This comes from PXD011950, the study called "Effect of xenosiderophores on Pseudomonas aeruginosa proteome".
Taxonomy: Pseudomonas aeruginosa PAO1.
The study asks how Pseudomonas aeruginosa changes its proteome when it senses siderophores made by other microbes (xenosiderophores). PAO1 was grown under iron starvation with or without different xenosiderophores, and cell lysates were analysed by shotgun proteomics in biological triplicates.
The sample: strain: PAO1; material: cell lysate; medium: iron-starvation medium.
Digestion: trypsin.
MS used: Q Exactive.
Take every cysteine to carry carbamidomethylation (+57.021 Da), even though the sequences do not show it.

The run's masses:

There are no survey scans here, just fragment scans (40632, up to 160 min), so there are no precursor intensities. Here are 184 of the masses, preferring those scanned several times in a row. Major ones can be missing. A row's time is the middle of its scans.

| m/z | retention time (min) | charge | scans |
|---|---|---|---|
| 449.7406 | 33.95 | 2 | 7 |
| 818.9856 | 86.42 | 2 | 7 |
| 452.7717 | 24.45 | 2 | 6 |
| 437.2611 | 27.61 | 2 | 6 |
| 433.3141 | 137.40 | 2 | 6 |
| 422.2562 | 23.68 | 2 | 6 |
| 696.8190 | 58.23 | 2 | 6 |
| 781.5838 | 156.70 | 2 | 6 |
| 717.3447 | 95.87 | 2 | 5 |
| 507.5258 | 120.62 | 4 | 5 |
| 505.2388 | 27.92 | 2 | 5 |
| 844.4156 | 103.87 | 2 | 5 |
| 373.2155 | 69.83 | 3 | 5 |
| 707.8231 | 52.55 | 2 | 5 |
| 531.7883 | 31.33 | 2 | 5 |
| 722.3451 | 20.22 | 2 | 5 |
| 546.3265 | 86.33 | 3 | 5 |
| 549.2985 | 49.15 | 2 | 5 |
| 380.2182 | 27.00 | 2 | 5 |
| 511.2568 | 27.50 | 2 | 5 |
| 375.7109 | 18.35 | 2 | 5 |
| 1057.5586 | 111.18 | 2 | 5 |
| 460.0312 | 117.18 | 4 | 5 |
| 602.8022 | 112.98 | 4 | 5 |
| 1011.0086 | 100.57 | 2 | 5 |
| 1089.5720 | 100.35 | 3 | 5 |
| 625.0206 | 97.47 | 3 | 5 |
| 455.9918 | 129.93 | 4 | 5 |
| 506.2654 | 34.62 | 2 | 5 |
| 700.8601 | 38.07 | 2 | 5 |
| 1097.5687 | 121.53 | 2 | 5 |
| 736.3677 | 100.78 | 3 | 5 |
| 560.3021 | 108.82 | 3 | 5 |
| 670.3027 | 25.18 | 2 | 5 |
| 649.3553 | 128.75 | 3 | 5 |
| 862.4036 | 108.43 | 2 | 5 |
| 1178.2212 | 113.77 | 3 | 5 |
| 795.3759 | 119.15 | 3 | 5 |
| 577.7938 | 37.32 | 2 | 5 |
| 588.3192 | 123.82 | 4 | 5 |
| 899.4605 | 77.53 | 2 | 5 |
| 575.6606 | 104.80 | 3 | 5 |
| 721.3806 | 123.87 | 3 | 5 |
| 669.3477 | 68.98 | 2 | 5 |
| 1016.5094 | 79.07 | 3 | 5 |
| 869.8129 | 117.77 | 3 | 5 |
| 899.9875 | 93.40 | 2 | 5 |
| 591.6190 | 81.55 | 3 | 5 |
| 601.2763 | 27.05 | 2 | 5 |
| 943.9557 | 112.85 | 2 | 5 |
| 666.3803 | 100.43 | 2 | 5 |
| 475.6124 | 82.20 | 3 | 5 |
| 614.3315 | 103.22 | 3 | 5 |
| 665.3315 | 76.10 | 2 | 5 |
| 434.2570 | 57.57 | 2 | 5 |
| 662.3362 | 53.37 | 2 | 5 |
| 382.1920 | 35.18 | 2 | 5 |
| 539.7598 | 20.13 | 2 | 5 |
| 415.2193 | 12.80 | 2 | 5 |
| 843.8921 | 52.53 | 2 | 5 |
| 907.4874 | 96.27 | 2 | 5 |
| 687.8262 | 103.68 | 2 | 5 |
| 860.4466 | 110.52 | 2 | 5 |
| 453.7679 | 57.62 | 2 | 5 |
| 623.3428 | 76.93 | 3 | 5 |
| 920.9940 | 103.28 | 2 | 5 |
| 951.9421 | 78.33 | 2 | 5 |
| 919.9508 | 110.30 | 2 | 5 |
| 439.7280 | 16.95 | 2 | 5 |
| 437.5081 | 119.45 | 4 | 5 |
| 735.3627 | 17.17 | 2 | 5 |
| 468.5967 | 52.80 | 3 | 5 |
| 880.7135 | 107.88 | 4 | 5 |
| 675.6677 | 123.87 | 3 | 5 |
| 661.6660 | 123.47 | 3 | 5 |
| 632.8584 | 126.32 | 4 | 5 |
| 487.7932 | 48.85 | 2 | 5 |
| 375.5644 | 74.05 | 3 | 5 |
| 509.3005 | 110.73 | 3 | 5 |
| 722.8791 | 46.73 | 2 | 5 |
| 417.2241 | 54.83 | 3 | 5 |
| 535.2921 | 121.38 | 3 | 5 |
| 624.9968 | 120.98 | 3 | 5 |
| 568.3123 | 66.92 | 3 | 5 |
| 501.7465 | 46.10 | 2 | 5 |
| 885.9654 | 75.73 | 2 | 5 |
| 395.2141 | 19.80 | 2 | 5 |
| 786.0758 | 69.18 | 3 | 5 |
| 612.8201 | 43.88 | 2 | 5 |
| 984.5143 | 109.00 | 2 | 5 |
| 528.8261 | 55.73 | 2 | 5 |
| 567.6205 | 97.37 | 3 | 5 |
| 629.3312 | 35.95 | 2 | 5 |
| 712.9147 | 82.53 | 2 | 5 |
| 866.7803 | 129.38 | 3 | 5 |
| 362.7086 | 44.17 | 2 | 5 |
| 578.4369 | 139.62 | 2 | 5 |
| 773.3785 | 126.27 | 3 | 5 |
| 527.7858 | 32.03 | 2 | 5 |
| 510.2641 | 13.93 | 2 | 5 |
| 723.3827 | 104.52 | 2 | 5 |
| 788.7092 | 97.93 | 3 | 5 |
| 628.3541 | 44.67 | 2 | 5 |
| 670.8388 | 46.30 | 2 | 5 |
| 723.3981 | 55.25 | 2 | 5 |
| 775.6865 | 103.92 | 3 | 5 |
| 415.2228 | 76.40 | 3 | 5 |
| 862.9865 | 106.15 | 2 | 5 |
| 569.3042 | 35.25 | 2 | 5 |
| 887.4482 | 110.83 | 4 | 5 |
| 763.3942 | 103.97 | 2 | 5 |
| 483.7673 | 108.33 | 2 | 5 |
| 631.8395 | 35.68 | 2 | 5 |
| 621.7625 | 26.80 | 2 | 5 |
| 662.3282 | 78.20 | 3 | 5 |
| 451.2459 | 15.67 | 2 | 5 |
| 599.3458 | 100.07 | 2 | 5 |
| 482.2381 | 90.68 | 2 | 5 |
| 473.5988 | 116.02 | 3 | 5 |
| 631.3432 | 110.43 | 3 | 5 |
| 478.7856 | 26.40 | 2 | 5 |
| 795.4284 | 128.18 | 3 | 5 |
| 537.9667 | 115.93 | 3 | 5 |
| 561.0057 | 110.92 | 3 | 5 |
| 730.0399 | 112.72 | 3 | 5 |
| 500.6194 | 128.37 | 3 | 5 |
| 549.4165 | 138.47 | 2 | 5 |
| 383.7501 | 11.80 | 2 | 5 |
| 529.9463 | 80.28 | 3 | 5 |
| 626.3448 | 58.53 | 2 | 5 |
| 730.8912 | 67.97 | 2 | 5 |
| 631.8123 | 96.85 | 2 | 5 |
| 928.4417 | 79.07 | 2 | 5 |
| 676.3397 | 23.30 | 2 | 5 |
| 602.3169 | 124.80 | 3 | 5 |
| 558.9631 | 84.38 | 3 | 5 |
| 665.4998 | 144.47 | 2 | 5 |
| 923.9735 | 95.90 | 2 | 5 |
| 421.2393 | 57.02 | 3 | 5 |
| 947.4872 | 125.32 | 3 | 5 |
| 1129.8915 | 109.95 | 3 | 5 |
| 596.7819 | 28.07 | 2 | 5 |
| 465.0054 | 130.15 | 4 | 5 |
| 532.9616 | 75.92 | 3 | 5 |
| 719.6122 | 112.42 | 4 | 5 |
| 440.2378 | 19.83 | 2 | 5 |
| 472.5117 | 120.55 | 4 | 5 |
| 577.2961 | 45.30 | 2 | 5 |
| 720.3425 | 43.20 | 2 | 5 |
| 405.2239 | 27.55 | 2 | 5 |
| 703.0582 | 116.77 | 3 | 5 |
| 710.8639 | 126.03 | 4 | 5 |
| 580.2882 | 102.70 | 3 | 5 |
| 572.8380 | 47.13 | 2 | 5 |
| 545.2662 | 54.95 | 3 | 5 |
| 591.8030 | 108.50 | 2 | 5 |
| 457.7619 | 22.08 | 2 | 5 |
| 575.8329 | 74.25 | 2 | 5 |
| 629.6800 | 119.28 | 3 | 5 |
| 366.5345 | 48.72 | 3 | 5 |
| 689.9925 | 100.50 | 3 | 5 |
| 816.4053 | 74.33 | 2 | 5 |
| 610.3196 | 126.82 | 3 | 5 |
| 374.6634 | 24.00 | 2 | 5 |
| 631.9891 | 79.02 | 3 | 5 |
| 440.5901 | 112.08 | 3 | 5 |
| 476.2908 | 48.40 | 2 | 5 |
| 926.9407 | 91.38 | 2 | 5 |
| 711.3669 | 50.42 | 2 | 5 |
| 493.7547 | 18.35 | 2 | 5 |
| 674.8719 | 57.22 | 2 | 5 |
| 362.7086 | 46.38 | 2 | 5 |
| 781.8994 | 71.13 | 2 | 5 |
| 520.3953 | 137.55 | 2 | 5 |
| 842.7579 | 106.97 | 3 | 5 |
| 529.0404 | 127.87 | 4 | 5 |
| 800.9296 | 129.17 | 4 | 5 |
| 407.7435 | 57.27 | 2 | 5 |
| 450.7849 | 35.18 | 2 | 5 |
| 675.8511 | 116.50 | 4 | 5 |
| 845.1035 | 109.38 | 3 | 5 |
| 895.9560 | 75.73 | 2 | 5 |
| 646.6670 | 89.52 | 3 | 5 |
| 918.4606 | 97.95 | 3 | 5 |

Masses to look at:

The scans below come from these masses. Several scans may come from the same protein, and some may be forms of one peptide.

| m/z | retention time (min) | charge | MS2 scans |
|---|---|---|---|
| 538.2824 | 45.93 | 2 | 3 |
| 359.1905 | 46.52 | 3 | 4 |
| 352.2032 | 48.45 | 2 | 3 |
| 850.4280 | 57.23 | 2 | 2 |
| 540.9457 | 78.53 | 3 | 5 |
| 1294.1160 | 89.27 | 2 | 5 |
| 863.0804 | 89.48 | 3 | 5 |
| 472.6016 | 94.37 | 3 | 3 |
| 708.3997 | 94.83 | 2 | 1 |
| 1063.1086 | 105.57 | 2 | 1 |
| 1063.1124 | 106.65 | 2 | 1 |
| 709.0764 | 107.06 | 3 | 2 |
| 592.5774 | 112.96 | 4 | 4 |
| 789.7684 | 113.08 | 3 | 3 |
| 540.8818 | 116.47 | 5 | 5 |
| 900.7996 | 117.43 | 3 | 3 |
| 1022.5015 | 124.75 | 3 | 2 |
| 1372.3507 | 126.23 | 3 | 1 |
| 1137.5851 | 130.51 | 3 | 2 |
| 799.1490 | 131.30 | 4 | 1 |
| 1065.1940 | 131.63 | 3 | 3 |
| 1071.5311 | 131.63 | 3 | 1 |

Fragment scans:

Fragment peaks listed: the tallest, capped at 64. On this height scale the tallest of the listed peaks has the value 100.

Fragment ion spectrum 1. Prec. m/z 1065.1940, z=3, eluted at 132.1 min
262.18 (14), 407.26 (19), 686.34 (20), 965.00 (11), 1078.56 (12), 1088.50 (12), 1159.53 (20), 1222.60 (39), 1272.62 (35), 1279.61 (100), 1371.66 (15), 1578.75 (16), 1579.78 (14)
Putative peptide: LFQEDPQTEAIVMIGEIGGSAEEEAAAFIK, probability 0.90
Assigned peaks: [(1279.61, "y13"), (1222.60, "y12"), (1272.62, "b11"), (1159.53, "b10"), (407.26, "y3"), (1578.75, "y16"), (1371.66, "b12"), (1078.56, "y10"), (1088.50, "b9")]

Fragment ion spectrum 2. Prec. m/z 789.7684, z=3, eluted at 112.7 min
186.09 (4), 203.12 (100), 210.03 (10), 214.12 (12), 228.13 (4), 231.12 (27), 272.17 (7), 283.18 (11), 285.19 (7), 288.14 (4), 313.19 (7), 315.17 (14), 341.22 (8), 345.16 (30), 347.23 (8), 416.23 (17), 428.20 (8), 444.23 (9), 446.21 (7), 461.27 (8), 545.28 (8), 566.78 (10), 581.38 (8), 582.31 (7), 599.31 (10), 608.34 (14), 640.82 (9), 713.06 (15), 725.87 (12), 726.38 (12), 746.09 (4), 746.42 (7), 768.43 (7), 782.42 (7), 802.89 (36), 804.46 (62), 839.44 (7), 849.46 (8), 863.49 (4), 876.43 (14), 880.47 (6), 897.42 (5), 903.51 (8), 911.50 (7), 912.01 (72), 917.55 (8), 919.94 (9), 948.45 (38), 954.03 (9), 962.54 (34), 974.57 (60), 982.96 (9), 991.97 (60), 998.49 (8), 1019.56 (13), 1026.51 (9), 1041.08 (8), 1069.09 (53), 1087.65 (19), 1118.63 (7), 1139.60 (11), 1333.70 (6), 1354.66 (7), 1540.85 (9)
Putative peptide: MVGGVTPGKGGTTHLGLPVFNTVK, probability 0.99
Assigned peaks: [(203.12, "a2"), (912.01, "y18^2"), (804.46, "y7"), (974.57, "y9"), (1069.09, "y22^2"), (962.54, "y19^2"), (345.16, "b4"), (231.12, "b2"), (1087.65, "y10"), (416.23, "a5"), (713.06, "y22^3"), (315.17, "internal NTV"), (608.34, "y5"), (214.12, "internal VGG"), (283.18, "internal PGK"), (444.23, "b5"), (1540.85, "y15"), (640.82, "b14^2"), (461.27, "y4"), (917.55, "y8"), (545.28, "b6"), (347.23, "y3"), (903.51, "y18-NH3^2"), (313.19, "internal VGGV"), (782.42, "b17^2"), (1118.63, "y23^2"), (746.42, "y23^3+i"), (880.47, "b19^2"), (746.09, "y23^3"), (863.49, "y17^2"), (288.14, "b3")]

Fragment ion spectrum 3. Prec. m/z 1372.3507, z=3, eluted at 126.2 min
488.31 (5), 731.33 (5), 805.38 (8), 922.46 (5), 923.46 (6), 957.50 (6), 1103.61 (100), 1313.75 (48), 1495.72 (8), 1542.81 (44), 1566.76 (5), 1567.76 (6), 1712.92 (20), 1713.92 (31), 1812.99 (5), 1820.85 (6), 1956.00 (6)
Putative peptide: SGTLTYEAVKQTTDAGFGQSTCVGIGGDPIPGSNFIDILK, probability 0.60
Assigned peaks: [(1103.61, "y10"), (1313.75, "y12"), (1542.81, "y15"), (1713.92, "y17+i"), (1712.92, "y17"), (805.38, "b8-H2O"), (1495.72, "b14"), (1567.76, "b15+i"), (1566.76, "b15"), (488.31, "y4"), (922.46, "b9")]

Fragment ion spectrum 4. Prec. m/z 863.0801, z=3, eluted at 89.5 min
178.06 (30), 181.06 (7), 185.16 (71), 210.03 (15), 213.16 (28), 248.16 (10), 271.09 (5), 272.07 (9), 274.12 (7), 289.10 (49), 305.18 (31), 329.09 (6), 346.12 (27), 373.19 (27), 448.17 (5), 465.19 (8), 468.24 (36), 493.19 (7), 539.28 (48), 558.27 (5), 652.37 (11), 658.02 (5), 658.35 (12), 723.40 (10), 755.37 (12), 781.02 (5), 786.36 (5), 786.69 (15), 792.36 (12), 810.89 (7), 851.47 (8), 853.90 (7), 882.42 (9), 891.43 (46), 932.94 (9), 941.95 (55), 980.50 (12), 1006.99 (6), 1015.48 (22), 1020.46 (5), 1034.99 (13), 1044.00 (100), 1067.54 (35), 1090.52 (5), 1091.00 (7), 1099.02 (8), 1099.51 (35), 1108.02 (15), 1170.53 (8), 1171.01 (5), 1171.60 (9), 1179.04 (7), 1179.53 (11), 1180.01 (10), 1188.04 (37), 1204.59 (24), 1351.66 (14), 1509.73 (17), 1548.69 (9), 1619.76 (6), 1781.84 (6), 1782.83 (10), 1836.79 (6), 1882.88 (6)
Putative peptide: VICQGFTGSQGTFHSEQAIAYGTK, probability 0.99
Assigned peaks: [(1044.00, "y20^2"), (185.16, "a2"), (941.95, "y18^2"), (289.10, "internal CQ"), (539.28, "y5"), (891.43, "y17^2"), (1188.04, "y22^2"), (468.24, "y4"), (1099.51, "y21-NH3^2"), (1067.54, "y10"), (305.18, "y3"), (213.16, "b2"), (346.12, "internal CQG"), (373.19, "b3"), (1204.59, "y11"), (1015.48, "y19^2"), (1509.73, "y14"), (1108.02, "y21^2"), (1351.66, "y12"), (1034.99, "y20-H2O^2"), (792.36, "y22^3"), (755.37, "y14^2"), (980.50, "y9"), (652.37, "y6"), (1179.53, "y22-NH3^2"), (723.40, "y7"), (248.16, "y2"), (1782.83, "y17+i"), (882.42, "y17-H2O^2"), (851.47, "y8"), (1099.02, "y21-H2O^2"), (1170.53, "b22^2"), (810.89, "y15-NH3^2"), (853.90, "y16-H2O^2"), (274.12, "internal IC"), (1179.04, "y22-H2O^2"), (493.19, "internal CQGF"), (1882.88, "y18"), (1781.84, "y17"), (558.27, "b5")]

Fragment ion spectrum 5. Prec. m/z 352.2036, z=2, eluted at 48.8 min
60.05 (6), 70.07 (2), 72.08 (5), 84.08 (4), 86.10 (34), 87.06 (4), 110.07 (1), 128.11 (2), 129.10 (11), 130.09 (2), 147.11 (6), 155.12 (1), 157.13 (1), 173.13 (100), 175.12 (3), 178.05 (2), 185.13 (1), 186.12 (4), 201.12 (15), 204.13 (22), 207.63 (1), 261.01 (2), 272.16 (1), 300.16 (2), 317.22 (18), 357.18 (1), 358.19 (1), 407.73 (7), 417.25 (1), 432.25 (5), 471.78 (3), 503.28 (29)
Putative peptide: SLADIGK, probability 0.98
Assigned peaks: [(173.13, "a2"), (86.10, "imm L/I"), (503.28, "y5"), (204.13, "y2"), (317.22, "y3"), (201.12, "b2"), (129.10, "y1-H2O"), (60.05, "a1"), (147.11, "y1"), (432.25, "y4"), (84.08, "imm K-NH3"), (186.12, "y2-H2O"), (300.16, "internal LAD"), (130.09, "y1-NH3"), (357.18, "internal ADIG"), (272.16, "b3"), (185.13, "internal LA"), (157.13, "internal LA-CO")]

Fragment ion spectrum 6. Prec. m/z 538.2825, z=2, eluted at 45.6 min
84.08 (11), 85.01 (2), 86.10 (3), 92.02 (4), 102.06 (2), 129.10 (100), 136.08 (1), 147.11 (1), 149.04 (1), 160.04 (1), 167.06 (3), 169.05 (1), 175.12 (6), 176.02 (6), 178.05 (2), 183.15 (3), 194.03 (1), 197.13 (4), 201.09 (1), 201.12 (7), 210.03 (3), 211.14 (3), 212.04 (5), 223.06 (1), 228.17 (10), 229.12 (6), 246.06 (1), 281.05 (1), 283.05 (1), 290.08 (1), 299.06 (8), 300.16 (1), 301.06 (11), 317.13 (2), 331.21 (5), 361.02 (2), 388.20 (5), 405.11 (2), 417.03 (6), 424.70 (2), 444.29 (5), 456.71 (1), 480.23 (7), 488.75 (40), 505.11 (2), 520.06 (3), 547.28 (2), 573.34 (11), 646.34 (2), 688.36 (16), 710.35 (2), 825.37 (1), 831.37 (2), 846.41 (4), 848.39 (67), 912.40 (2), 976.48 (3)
Putative peptide: VKCDELGVR, probability 0.99
Assigned peaks: [(848.39, "y7"), (488.75, "y8^2"), (688.36, "y6"), (573.34, "y5"), (84.08, "imm K-NH3"), (228.17, "b2"), (480.23, "y8-NH3^2"), (175.12, "y1"), (444.29, "y4"), (388.20, "b3"), (331.21, "y3"), (976.48, "y8"), (211.14, "b2-NH3"), (86.10, "imm L/I"), (831.37, "y7-NH3"), (102.06, "imm E"), (405.11, "internal CDE"), (424.70, "y7^2"), (300.16, "internal ELG")]

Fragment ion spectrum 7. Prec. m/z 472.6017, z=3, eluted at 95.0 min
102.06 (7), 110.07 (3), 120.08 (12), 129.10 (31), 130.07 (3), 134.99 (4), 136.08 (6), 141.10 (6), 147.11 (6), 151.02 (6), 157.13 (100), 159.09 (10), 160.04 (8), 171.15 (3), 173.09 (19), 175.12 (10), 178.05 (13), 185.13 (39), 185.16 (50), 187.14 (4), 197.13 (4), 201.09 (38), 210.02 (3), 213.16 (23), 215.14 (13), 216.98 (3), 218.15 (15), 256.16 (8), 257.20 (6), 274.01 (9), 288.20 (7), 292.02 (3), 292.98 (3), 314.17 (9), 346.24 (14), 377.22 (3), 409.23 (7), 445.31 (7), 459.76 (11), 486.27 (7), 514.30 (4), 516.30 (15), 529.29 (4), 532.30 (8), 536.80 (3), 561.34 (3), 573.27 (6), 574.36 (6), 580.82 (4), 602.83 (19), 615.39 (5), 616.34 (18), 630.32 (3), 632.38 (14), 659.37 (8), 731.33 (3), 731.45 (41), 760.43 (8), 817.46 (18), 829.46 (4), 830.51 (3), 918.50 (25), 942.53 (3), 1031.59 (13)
Putative peptide: ALAELTGWEVKKA, probability 0.99
Assigned peaks: [(157.13, "a2"), (185.13, "b2"), (201.09, "internal AE"), (918.50, "y8"), (173.09, "internal AE-CO"), (817.46, "y7"), (616.34, "y11^2"), (516.30, "y9^2"), (218.15, "y2"), (346.24, "y3"), (215.14, "internal LT"), (1031.59, "y9"), (459.76, "y8^2"), (159.09, "imm W"), (314.17, "internal LAE"), (256.16, "b3"), (760.43, "y6"), (445.31, "y4"), (102.06, "imm E"), (409.23, "y7^2"), (257.20, "internal KK"), (574.36, "y5"), (187.14, "internal LT-CO"), (197.13, "internal LT-H2O"), (580.82, "y10^2")]
Likely co-fragmented peptide: LVVALAMVK (2+), giving y1 147.11, b2 213.16, y3 377.22, y5 561.34, y6 632.38, y7 731.45

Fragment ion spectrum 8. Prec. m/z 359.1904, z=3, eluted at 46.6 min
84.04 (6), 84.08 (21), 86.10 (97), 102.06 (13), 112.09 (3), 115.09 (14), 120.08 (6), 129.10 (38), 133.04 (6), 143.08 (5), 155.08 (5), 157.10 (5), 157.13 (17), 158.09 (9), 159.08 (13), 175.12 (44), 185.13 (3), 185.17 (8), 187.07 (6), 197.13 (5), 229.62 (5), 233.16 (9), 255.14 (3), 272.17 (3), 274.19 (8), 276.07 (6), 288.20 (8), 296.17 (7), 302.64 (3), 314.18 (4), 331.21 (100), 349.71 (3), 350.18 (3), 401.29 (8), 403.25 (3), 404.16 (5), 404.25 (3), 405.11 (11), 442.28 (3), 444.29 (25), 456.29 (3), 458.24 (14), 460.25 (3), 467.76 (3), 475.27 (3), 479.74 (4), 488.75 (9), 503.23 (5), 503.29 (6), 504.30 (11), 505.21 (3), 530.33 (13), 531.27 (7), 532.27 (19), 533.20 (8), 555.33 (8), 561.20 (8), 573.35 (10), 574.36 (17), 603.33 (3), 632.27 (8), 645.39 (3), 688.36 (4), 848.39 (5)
Same neutral mass as scan 6, in a different charge state. The peaks in common include scan 6's y1, y3, y4, y6, y7 and y8^2.
Putative peptide: VKCDELGVR, probability 0.99
Assigned peaks: [(331.21, "y3"), (86.10, "imm L/I"), (175.12, "y1"), (129.10, "internal GV-CO"), (444.29, "y4"), (84.08, "imm K-NH3"), (102.06, "imm E"), (405.11, "internal CDE"), (488.75, "y8^2"), (158.09, "y1-NH3"), (533.20, "internal KCDE"), (274.19, "y2"), (632.27, "b5"), (555.33, "y5-H2O"), (84.04, "imm E-H2O"), (276.07, "internal CD"), (133.04, "imm C(cam)"), (503.23, "b4"), (157.10, "internal GV"), (848.39, "y7"), (404.16, "internal KCD"), (479.74, "y8-H2O^2"), (688.36, "y6"), (314.18, "y3-NH3"), (112.09, "imm R-NH3")]

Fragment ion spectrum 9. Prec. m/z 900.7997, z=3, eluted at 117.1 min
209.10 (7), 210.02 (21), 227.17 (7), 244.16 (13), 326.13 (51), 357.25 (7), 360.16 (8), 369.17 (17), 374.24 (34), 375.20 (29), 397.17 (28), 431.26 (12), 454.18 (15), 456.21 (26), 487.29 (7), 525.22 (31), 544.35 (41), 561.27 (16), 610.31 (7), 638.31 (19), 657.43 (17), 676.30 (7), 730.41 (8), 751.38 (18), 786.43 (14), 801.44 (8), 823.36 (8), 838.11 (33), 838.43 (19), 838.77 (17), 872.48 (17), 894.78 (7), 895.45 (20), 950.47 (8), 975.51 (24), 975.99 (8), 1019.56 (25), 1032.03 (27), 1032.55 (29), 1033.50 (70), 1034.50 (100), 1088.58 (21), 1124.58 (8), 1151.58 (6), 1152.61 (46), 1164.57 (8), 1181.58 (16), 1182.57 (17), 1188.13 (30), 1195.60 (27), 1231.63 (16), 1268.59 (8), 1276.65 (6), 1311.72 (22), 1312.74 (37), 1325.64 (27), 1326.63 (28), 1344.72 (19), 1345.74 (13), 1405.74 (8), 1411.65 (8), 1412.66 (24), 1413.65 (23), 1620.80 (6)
Putative peptide: MGHAGAIISGGKGTADEKFAALQDAGVK, probability 0.99
Assigned peaks: [(326.13, "b3"), (1152.61, "y24^2"), (374.24, "y4"), (838.11, "y26^3"), (525.22, "b6"), (1188.13, "y25^2"), (397.17, "b4"), (1032.03, "y21^2"), (1019.56, "y10"), (975.51, "y20^2"), (1088.58, "y22^2"), (895.45, "b10"), (838.43, "b9"), (638.31, "b7"), (751.38, "b8"), (872.48, "y9"), (369.17, "a4"), (454.18, "b5"), (730.41, "y7"), (801.44, "y8"), (950.47, "b20^2"), (894.78, "precursor-H2O^3"), (610.31, "a7"), (1620.80, "y16"), (1276.65, "y27-NH3^2")]

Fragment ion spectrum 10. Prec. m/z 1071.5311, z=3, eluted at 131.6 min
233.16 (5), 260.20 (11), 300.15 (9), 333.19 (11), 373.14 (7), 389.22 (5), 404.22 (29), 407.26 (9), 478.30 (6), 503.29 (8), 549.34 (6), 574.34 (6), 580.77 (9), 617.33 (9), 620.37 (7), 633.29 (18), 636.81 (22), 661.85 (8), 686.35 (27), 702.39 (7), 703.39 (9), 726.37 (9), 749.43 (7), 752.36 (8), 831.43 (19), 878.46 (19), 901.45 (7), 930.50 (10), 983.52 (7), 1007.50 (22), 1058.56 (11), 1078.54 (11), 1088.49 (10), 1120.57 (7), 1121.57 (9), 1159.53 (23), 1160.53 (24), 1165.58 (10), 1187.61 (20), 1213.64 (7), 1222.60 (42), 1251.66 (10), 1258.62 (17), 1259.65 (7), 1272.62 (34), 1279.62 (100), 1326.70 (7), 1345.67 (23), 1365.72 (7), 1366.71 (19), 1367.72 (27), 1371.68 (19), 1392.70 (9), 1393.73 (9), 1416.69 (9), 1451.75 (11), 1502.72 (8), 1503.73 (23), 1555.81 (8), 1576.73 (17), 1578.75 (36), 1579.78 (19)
Putative peptide: LFQEDPQTEAIVM(ox)IGEIGGSAEEEAAAFIK as its M+3 isotope, probability 0.99
Assigned peaks: [(1279.62, "y13"), (1222.60, "y12"), (1578.75, "y16"), (1272.62, "b11"), (1160.53, "b10+i"), (1159.53, "b10"), (1503.73, "y15-H2O"), (1007.50, "y9"), (1371.68, "b12"), (878.46, "y8"), (633.29, "b5"), (1078.54, "y10"), (260.20, "y2"), (1165.58, "y11"), (1088.49, "b9"), (407.26, "y3"), (1392.70, "y14"), (300.15, "internal IGE"), (752.36, "y15-H2O^2"), (749.43, "y7"), (373.14, "internal QED"), (620.37, "y6"), (549.34, "y5"), (478.30, "y4"), (389.22, "b3"), (233.16, "a2")]

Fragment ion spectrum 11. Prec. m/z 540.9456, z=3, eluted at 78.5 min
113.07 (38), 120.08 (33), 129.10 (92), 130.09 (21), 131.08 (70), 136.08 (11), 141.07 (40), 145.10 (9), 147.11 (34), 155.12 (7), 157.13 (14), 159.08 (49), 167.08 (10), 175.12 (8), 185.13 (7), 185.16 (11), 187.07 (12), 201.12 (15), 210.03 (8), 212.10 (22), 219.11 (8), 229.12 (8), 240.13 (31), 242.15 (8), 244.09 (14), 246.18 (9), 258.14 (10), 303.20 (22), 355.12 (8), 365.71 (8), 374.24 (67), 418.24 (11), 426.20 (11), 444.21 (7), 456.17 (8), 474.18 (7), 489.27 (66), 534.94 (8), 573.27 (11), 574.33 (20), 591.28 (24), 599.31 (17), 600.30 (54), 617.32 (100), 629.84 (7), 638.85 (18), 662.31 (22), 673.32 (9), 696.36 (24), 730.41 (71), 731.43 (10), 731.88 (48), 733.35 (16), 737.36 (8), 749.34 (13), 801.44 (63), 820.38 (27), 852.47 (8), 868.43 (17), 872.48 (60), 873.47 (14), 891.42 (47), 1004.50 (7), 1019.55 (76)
Relative to scan 9, this peptide measures about 1079.56 Da lighter. Shared peaks include that scan's y4, y7, y8, y9 and y10.
Putative peptide: GTADEKFAALQDAGVK, probability 0.99
Assigned peaks: [(617.32, "y6"), (129.10, "y1-H2O"), (1019.55, "y10"), (730.41, "y7"), (131.08, "a2"), (374.24, "y4"), (489.27, "y5"), (801.44, "y8"), (872.48, "y9"), (600.30, "y6-NH3"), (159.08, "b2"), (731.88, "y14^2"), (891.42, "b9"), (141.07, "b2-H2O"), (147.11, "y1"), (120.08, "imm F"), (240.13, "internal EK-H2O"), (820.38, "b8"), (696.36, "y13^2"), (212.10, "b3-H2O"), (303.20, "y3"), (130.09, "y1-NH3"), (574.33, "y11^2"), (638.85, "y12^2"), (599.31, "y6-H2O"), (244.09, "internal QD"), (157.13, "internal AL-CO"), (749.34, "b7"), (187.07, "internal AD"), (418.24, "internal KFAA"), (258.14, "internal EK"), (246.18, "y2"), (534.94, "precursor-H2O^3"), (456.17, "b5-H2O"), (365.71, "y7^2"), (242.15, "internal LQ"), (219.11, "internal FA"), (629.84, "y12-H2O^2"), (444.21, "internal ADEK"), (1004.50, "b10"), (185.13, "internal AL"), (474.18, "b5")]

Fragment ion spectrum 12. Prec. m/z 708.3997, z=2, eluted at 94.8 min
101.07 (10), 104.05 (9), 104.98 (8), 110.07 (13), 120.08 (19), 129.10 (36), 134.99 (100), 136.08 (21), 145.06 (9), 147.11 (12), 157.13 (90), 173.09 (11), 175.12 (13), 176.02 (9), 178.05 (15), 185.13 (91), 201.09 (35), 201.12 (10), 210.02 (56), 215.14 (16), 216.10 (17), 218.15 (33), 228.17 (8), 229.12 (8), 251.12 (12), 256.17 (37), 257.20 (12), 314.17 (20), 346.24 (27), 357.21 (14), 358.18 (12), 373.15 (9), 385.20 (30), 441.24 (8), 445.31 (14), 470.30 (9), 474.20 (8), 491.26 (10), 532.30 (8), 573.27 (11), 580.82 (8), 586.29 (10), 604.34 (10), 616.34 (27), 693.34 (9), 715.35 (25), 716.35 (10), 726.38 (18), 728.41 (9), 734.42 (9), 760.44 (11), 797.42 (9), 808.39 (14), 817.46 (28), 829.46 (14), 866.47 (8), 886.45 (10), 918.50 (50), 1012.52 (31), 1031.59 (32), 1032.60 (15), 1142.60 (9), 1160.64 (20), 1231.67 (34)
Same neutral mass as scan 7, at another charge and at about the same time. The peaks in common include scan 7's y3, y4, y6, y7, y8, y9, y10^2 and y11^2.
Putative peptide: ALAELTGWEVKKA, probability 0.99
Assigned peaks: [(185.13, "b2"), (157.13, "a2"), (918.50, "y8"), (256.17, "b3"), (201.09, "internal AE"), (1231.67, "y11"), (218.15, "y2"), (1031.59, "y9"), (385.20, "b4"), (817.46, "y7"), (616.34, "y11^2"), (346.24, "y3"), (1160.64, "y10"), (314.17, "internal LAE"), (215.14, "internal LT"), (357.21, "a4"), (445.31, "y4"), (257.20, "internal KK"), (173.09, "internal AE-CO"), (760.44, "y6"), (201.12, "y2-NH3"), (373.15, "internal GWE"), (228.17, "a3"), (474.20, "internal TGWE"), (229.12, "internal EV"), (580.82, "y10^2")]

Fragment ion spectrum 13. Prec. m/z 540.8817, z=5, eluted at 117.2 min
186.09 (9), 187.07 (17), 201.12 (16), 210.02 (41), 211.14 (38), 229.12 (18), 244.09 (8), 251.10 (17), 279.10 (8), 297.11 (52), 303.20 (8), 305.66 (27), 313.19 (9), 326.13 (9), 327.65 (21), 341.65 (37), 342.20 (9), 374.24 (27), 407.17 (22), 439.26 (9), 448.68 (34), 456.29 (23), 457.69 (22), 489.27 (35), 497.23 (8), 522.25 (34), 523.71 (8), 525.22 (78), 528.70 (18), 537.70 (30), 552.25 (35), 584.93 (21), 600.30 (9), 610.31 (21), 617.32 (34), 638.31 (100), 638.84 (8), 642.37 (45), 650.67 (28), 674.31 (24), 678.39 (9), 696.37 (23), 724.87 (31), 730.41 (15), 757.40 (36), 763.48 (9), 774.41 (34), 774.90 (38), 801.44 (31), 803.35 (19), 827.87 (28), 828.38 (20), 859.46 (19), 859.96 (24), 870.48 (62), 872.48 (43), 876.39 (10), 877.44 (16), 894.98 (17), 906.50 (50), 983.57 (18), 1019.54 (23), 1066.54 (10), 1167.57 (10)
The same neutral mass as scan 9, at another charge and at about the same time. The peaks in common include that scan's b3, b6, b7, y4, y7, y8, y9 and y10.
Putative peptide: MGHAGAIISGGKGTADEKFAALQDAGVK, probability 0.99
Assigned peaks: [(638.31, "b7"), (525.22, "b6"), (872.48, "y9"), (489.27, "y5"), (617.32, "y6"), (801.44, "y8"), (650.67, "y20^3"), (374.24, "y4"), (1019.54, "y10"), (696.37, "y13^2"), (610.31, "b19^3"), (894.98, "y18-NH3^2"), (877.44, "b10-H2O"), (730.41, "y7"), (600.30, "y6-NH3"), (326.13, "b3"), (313.19, "internal ALQ"), (497.23, "a6"), (303.20, "y3"), (638.84, "y12^2"), (244.09, "internal DAG")]

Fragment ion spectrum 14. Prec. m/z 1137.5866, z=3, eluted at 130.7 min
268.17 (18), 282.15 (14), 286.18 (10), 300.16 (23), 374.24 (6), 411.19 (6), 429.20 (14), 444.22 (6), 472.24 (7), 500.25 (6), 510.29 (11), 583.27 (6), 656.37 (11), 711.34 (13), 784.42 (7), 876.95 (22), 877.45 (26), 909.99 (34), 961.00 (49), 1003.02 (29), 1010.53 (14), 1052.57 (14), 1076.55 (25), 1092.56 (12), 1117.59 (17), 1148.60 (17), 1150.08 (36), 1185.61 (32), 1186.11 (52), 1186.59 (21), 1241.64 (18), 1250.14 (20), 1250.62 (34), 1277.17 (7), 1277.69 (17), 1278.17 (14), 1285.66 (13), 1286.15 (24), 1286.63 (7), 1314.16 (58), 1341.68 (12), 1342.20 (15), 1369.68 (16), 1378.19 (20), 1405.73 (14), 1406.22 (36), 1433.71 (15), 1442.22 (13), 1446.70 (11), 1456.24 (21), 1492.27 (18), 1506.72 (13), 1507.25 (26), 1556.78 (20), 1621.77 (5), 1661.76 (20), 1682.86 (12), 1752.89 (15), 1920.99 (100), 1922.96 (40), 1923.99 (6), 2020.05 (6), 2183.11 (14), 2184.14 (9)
Putative peptide: LATLEQQGAEAFFGEPALQLEDILRPEPDGR, probability 0.85
Assigned peaks: [(1314.16, "y24^2"), (1186.11, "y21^2+i"), (1150.08, "y20^2"), (909.99, "y16^2"), (1185.61, "y21^2"), (1003.02, "y18^2"), (1076.55, "y19^2"), (1250.14, "y22^2"), (1378.19, "y25^2"), (1241.64, "b12-H2O"), (268.17, "b3-H2O"), (1369.68, "y25-NH3^2"), (1433.71, "y26-NH3^2"), (1052.57, "y9"), (1285.66, "y23^2"), (1442.22, "y26^2"), (1506.72, "y27^2"), (510.29, "b5-H2O"), (656.37, "b6"), (1446.70, "b14-NH3"), (286.18, "b3"), (472.24, "internal TLEQ"), (784.42, "b7"), (444.22, "y4")]

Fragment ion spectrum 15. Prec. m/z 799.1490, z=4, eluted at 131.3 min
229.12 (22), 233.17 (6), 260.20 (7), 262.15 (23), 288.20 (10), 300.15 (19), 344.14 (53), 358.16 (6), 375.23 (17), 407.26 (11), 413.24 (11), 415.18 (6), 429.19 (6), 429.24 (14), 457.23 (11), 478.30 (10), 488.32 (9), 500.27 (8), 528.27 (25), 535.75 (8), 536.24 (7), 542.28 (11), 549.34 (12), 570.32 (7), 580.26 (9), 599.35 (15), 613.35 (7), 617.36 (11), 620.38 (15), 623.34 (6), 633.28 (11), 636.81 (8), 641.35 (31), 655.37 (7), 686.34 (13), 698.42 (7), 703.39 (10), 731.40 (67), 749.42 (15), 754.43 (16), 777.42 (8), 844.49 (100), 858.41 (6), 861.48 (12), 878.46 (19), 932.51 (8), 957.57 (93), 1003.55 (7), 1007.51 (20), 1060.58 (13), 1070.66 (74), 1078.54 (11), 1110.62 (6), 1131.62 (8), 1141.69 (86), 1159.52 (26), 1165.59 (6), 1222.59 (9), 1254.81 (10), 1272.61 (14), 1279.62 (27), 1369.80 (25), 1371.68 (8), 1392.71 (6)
Same neutral mass as scan 1, at another charge. Shared peaks include scan 1's b10, b11, b12, y3, y10, y12 and y13.
Putative peptide: LFQEDPQTEAIVMIGEIGGSAEEEAAAFIK, probability 0.99
Assigned peaks: [(731.40, "y7-H2O"), (1279.62, "y13"), (1159.52, "b10"), (1007.51, "y9"), (300.15, "internal IGE"), (878.46, "y8"), (749.42, "y7"), (620.38, "y6"), (1272.61, "b11"), (549.34, "y5"), (633.28, "b5"), (1078.54, "y10"), (407.26, "y3"), (413.24, "internal EAIV"), (478.30, "y4"), (1222.59, "y12"), (1371.68, "b12"), (260.20, "y2"), (1165.59, "y11"), (1392.71, "y14"), (233.17, "a2"), (858.41, "b7")]

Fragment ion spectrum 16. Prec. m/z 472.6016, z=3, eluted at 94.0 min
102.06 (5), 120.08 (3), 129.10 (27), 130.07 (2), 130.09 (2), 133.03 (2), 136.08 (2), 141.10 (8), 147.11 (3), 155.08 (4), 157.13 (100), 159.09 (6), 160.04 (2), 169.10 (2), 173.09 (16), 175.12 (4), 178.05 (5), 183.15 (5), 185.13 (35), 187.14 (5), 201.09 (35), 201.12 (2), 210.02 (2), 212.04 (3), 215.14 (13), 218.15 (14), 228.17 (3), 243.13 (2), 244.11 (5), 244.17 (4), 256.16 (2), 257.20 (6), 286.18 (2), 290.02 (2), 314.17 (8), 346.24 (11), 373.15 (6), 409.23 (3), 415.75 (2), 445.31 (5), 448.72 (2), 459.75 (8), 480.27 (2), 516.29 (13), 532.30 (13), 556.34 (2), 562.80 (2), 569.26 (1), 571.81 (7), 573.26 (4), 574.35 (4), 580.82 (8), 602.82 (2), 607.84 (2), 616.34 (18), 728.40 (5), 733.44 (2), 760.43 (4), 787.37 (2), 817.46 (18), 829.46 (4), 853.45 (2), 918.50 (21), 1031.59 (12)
The same precursor as scan 7. Shared peaks include that scan's y7, y7^2, y8, y8^2, y9, y9^2, y10^2 and y11^2.
Putative peptide: ALAELTGWEVKKA, probability 0.99
Assigned peaks: [(157.13, "a2"), (185.13, "b2"), (201.09, "internal AE"), (918.50, "y8"), (616.34, "y11^2"), (817.46, "y7"), (173.09, "internal AE-CO"), (218.15, "y2"), (215.14, "internal LT"), (516.29, "y9^2"), (1031.59, "y9"), (346.24, "y3"), (580.82, "y10^2"), (314.17, "internal LAE"), (459.75, "y8^2"), (571.81, "y10-H2O^2"), (257.20, "internal KK"), (159.09, "imm W"), (373.15, "internal GWE"), (102.06, "imm E"), (187.14, "internal LT-CO"), (445.31, "y4"), (244.11, "internal GW"), (574.35, "y5"), (760.43, "y6"), (409.23, "y7^2"), (228.17, "a3"), (201.12, "y2-NH3"), (243.13, "internal EL"), (256.16, "b3"), (556.34, "y5-H2O")]

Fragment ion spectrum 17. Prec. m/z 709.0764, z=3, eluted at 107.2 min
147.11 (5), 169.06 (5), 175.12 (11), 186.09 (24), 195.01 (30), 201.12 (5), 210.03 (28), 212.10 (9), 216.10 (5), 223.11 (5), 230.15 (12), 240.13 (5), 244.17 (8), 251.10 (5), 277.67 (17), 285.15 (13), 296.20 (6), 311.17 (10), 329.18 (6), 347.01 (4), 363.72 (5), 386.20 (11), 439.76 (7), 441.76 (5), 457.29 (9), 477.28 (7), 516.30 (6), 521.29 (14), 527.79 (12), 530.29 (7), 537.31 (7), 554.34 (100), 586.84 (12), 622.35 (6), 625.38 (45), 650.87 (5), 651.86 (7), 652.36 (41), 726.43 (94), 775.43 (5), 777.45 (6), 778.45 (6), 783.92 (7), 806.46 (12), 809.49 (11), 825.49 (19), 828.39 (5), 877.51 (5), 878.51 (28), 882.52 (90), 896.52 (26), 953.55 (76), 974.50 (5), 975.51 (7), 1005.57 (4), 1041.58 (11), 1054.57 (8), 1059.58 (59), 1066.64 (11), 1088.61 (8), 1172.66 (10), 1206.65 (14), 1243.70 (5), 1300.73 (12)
Putative peptide: ANVTKPVVSYIAGVTAPPGKR, probability 0.99
Assigned peaks: [(554.34, "y5"), (726.43, "y7"), (882.52, "y9"), (953.55, "y10"), (1059.58, "b10"), (625.38, "y6"), (878.51, "b9-H2O"), (896.52, "b9"), (186.09, "b2"), (825.49, "y8"), (277.67, "y5^2"), (521.29, "b10-H2O^2"), (285.15, "b3"), (1300.73, "b13"), (586.84, "b11^2"), (230.15, "internal TK"), (806.46, "y16^2"), (809.49, "b8"), (1041.58, "b10-H2O"), (386.20, "b4"), (1066.64, "y11"), (175.12, "y1"), (1172.66, "b11"), (457.29, "y4"), (530.29, "b10^2"), (439.76, "b9-H2O^2"), (537.31, "y5-NH3"), (477.28, "y10^2"), (622.35, "b12^2"), (296.20, "internal PVV"), (329.18, "internal AGVT"), (363.72, "y7^2"), (201.12, "internal VT"), (251.10, "internal SY"), (650.87, "b13^2"), (223.11, "internal SY-CO"), (169.06, "b2-NH3"), (1243.70, "b12"), (441.76, "y9^2")]

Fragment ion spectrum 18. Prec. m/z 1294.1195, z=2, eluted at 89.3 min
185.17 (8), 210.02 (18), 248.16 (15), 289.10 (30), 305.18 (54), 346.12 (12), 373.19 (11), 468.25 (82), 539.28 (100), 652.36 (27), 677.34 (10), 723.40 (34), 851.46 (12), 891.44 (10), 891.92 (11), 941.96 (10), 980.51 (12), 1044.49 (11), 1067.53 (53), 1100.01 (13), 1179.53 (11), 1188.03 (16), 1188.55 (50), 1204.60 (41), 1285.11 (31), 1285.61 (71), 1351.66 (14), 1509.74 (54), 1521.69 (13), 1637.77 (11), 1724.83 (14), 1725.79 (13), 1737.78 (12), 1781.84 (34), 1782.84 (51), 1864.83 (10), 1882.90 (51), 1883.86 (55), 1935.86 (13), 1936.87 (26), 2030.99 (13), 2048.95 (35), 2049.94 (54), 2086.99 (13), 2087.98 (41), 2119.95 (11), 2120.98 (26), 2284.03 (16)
The same neutral mass as scan 4, in a different charge state and at about the same time. Shared peaks include scan 4's y11, y12, y14, y17, y17^2, y18, y18^2 and y22^2.
Putative peptide: VICQGFTGSQGTFHSEQAIAYGTK, probability 0.99
Assigned peaks: [(539.28, "y5"), (468.25, "y4"), (1285.61, "precursor-NH3^2"), (1509.74, "y14"), (305.18, "y3"), (2049.94, "b19+i"), (1067.53, "y10"), (1882.90, "y18"), (1782.84, "y17+i"), (1204.60, "y11"), (2048.95, "b19"), (1781.84, "y17"), (723.40, "y7"), (1285.11, "precursor-H2O^2"), (289.10, "internal CQ"), (652.36, "y6"), (1936.87, "b18+i"), (1188.03, "y22^2"), (248.16, "y2"), (1724.83, "y16"), (1351.66, "y12"), (1935.86, "b18"), (2086.99, "y20"), (346.12, "internal CQG"), (851.46, "y8"), (980.51, "y9"), (1637.77, "y15"), (373.19, "b3"), (2119.95, "b20"), (1179.53, "y22-NH3^2"), (1864.83, "b17"), (891.44, "y17^2"), (941.96, "y18^2"), (185.17, "a2")]

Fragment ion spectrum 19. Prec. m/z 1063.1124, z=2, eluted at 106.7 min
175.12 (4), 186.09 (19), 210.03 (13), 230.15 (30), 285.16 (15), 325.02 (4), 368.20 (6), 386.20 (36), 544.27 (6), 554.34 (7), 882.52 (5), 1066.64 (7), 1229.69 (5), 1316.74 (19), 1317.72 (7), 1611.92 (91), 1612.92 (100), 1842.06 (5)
The same neutral mass as scan 17, at another charge. Recurring here: that scan's b2, b3, b4, y1, y5, y9 and y11.
Putative peptide: ANVTKPVVSYIAGVTAPPGKR, probability 0.99
Assigned peaks: [(1612.92, "y16+i"), (1611.92, "y16"), (386.20, "b4"), (230.15, "internal TK"), (1316.74, "y13"), (186.09, "b2"), (285.16, "b3"), (1066.64, "y11"), (554.34, "y5"), (368.20, "b4-H2O"), (882.52, "y9"), (1229.69, "y12"), (175.12, "y1")]

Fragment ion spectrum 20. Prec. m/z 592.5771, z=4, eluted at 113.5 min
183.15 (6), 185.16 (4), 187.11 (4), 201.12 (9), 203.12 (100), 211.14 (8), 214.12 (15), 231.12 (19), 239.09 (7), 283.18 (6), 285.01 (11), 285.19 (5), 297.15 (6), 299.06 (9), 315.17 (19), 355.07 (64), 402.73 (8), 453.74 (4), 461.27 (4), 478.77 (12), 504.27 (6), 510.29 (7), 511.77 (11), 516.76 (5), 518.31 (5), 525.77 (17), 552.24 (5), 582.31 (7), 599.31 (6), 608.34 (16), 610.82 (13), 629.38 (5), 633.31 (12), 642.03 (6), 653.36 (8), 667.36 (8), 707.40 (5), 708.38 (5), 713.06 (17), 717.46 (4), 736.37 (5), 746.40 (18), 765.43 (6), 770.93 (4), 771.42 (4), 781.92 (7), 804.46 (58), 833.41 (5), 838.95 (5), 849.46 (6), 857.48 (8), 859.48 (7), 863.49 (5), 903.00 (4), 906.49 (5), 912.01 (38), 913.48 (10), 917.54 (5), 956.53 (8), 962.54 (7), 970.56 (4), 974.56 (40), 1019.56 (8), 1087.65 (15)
Same neutral mass as scan 2, at another charge. The peaks in common include that scan's y7, y8, y9, y10, y17^2, y18^2, y19^2 and y22^3.
Putative peptide: MVGGVTPGKGGTTHLGLPVFNTVK, probability 0.99
Assigned peaks: [(203.12, "a2"), (804.46, "y7"), (974.56, "y9"), (912.01, "y18^2"), (315.17, "internal NTV"), (231.12, "b2"), (713.06, "y22^3"), (608.34, "y5"), (1087.65, "y10"), (214.12, "internal VGG"), (201.12, "internal VT"), (211.14, "internal LP"), (402.73, "y7^2"), (962.54, "y19^2"), (297.15, "internal NTV-H2O"), (183.15, "internal LP-CO"), (283.18, "internal PGK"), (642.03, "y19^3"), (917.54, "y8"), (707.40, "y6"), (863.49, "y17^2"), (461.27, "y4"), (771.42, "y15^2+i"), (903.00, "y18-H2O^2"), (770.93, "y15^2")]

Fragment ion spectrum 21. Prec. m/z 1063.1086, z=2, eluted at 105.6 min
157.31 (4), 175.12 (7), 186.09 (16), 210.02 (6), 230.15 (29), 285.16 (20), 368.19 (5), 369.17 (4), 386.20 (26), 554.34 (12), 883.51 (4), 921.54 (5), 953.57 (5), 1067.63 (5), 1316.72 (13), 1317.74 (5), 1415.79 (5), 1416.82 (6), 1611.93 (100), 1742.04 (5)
Same neutral mass as scan 17, at another charge, but 2 min earlier. Recurring here: that scan's b2, b3, b4, y1, y5 and y10.
Putative peptide: ANVTKPVVSYIAGVTAPPGKR, probability 0.99
Assigned peaks: [(1611.93, "y16"), (230.15, "internal TK"), (386.20, "b4"), (285.16, "b3"), (186.09, "b2"), (1316.72, "y13"), (554.34, "y5"), (175.12, "y1"), (1415.79, "y14"), (368.19, "b4-H2O"), (953.57, "y10"), (369.17, "b4-NH3")]

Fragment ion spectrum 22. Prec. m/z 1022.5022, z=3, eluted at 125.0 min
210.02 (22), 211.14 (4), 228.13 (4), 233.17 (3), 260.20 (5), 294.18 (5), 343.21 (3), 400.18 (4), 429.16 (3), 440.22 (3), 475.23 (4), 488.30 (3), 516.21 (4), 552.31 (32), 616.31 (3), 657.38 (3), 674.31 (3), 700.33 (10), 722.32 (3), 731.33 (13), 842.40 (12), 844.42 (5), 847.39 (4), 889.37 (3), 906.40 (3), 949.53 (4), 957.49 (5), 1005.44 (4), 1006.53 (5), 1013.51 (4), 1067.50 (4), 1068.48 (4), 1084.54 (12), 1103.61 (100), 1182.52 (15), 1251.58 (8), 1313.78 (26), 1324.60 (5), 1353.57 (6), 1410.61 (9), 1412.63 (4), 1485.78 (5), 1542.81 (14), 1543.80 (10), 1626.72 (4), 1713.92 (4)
Putative peptide: QTTDAGFGQSTCVGIGGDPIPGSNFIDILK, probability 0.90
Assigned peaks: [(1103.61, "y10"), (552.31, "y10^2"), (1542.81, "y15"), (1410.61, "b14"), (1353.57, "b13"), (1485.78, "y14"), (260.20, "y2"), (211.14, "internal PI"), (228.13, "internal GIG"), (949.53, "y8"), (889.37, "b9-NH3"), (906.40, "b9"), (488.30, "y4"), (616.31, "internal PGSNFI"), (657.38, "y12^2"), (429.16, "b4-NH3")]

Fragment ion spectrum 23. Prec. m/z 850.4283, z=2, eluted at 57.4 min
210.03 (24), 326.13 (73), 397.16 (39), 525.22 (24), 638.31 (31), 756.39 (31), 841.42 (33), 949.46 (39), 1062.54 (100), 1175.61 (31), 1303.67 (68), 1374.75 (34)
Compared with scan 13, the neutral mass is about 1000.53 Da lighter. Recurring here: that scan's b3, b6 and b7.
Putative peptide: MGHAGAIISGGKGTADEK, probability 0.90
Assigned peaks: [(1062.54, "y11"), (326.13, "b3"), (1303.67, "y14"), (397.16, "b4"), (949.46, "y10"), (841.42, "precursor-H2O^2"), (756.39, "y16^2"), (1175.61, "y12"), (638.31, "b7"), (525.22, "b6")]

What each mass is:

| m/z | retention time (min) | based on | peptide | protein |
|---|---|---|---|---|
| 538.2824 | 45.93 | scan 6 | VKCDELGVR | sucD |
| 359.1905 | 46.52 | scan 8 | VKCDELGVR | sucD |
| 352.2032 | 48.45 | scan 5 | SLADIGK | sucD |
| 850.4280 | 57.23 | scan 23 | MGHAGAIISGGKGTADEK | sucD |
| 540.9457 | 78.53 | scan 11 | GTADEKFAALQDAGVK | sucD |
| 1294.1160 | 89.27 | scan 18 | VICQGFTGSQGTFHSEQAIAYGTK | sucD |
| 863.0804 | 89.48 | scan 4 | VICQGFTGSQGTFHSEQAIAYGTK | sucD |
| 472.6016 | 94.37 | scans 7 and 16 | ALAELTGWEVKKA | sucD |
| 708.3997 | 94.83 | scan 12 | ALAELTGWEVKKA | sucD |
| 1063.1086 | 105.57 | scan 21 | ANVTKPVVSYIAGVTAPPGKR | sucD |
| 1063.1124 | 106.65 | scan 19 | ANVTKPVVSYIAGVTAPPGKR | sucD |
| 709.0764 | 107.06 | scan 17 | ANVTKPVVSYIAGVTAPPGKR | sucD |
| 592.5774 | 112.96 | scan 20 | MVGGVTPGKGGTTHLGLPVFNTVK | sucD |
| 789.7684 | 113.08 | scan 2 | MVGGVTPGKGGTTHLGLPVFNTVK | sucD |
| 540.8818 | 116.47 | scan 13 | MGHAGAIISGGKGTADEKFAALQDAGVK | sucD |
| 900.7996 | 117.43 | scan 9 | MGHAGAIISGGKGTADEKFAALQDAGVK | sucD |
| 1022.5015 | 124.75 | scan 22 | QTTDAGFGQSTCVGIGGDPIPGSNFIDILK | sucD |
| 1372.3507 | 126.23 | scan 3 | SGTLTYEAVKQTTDAGFGQSTCVGIGGDPIPGSNFIDILK (uncertain) | sucD, if the peptide is right |
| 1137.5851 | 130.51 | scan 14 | LATLEQQGAEAFFGEPALQLEDILRPEPDGR | AAA+ ATPase domain-containing protein (Q9HW92) |
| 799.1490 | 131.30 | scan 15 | LFQEDPQTEAIVMIGEIGGSAEEEAAAFIK | sucD |
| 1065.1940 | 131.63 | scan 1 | LFQEDPQTEAIVMIGEIGGSAEEEAAAFIK | sucD |
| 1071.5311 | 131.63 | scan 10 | LFQEDPQTEAIVM(ox)IGEIGGSAEEEAAAFIK as its M+3 isotope | sucD |

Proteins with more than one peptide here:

- Scans 1, 2, 4, 5, 6, 7, 8, 9, 10, 11, 12, 13, 15, 16, 17, 18, 19, 20, 21, 22 and 23: 11 peptides of Succinate--CoA ligase [ADP-forming] subunit alpha (sucD, Q51567). These scans cover residues 11-58, 110-118, 164-272 and 276-295 of its 295 residues. Scan 3 may belong here too.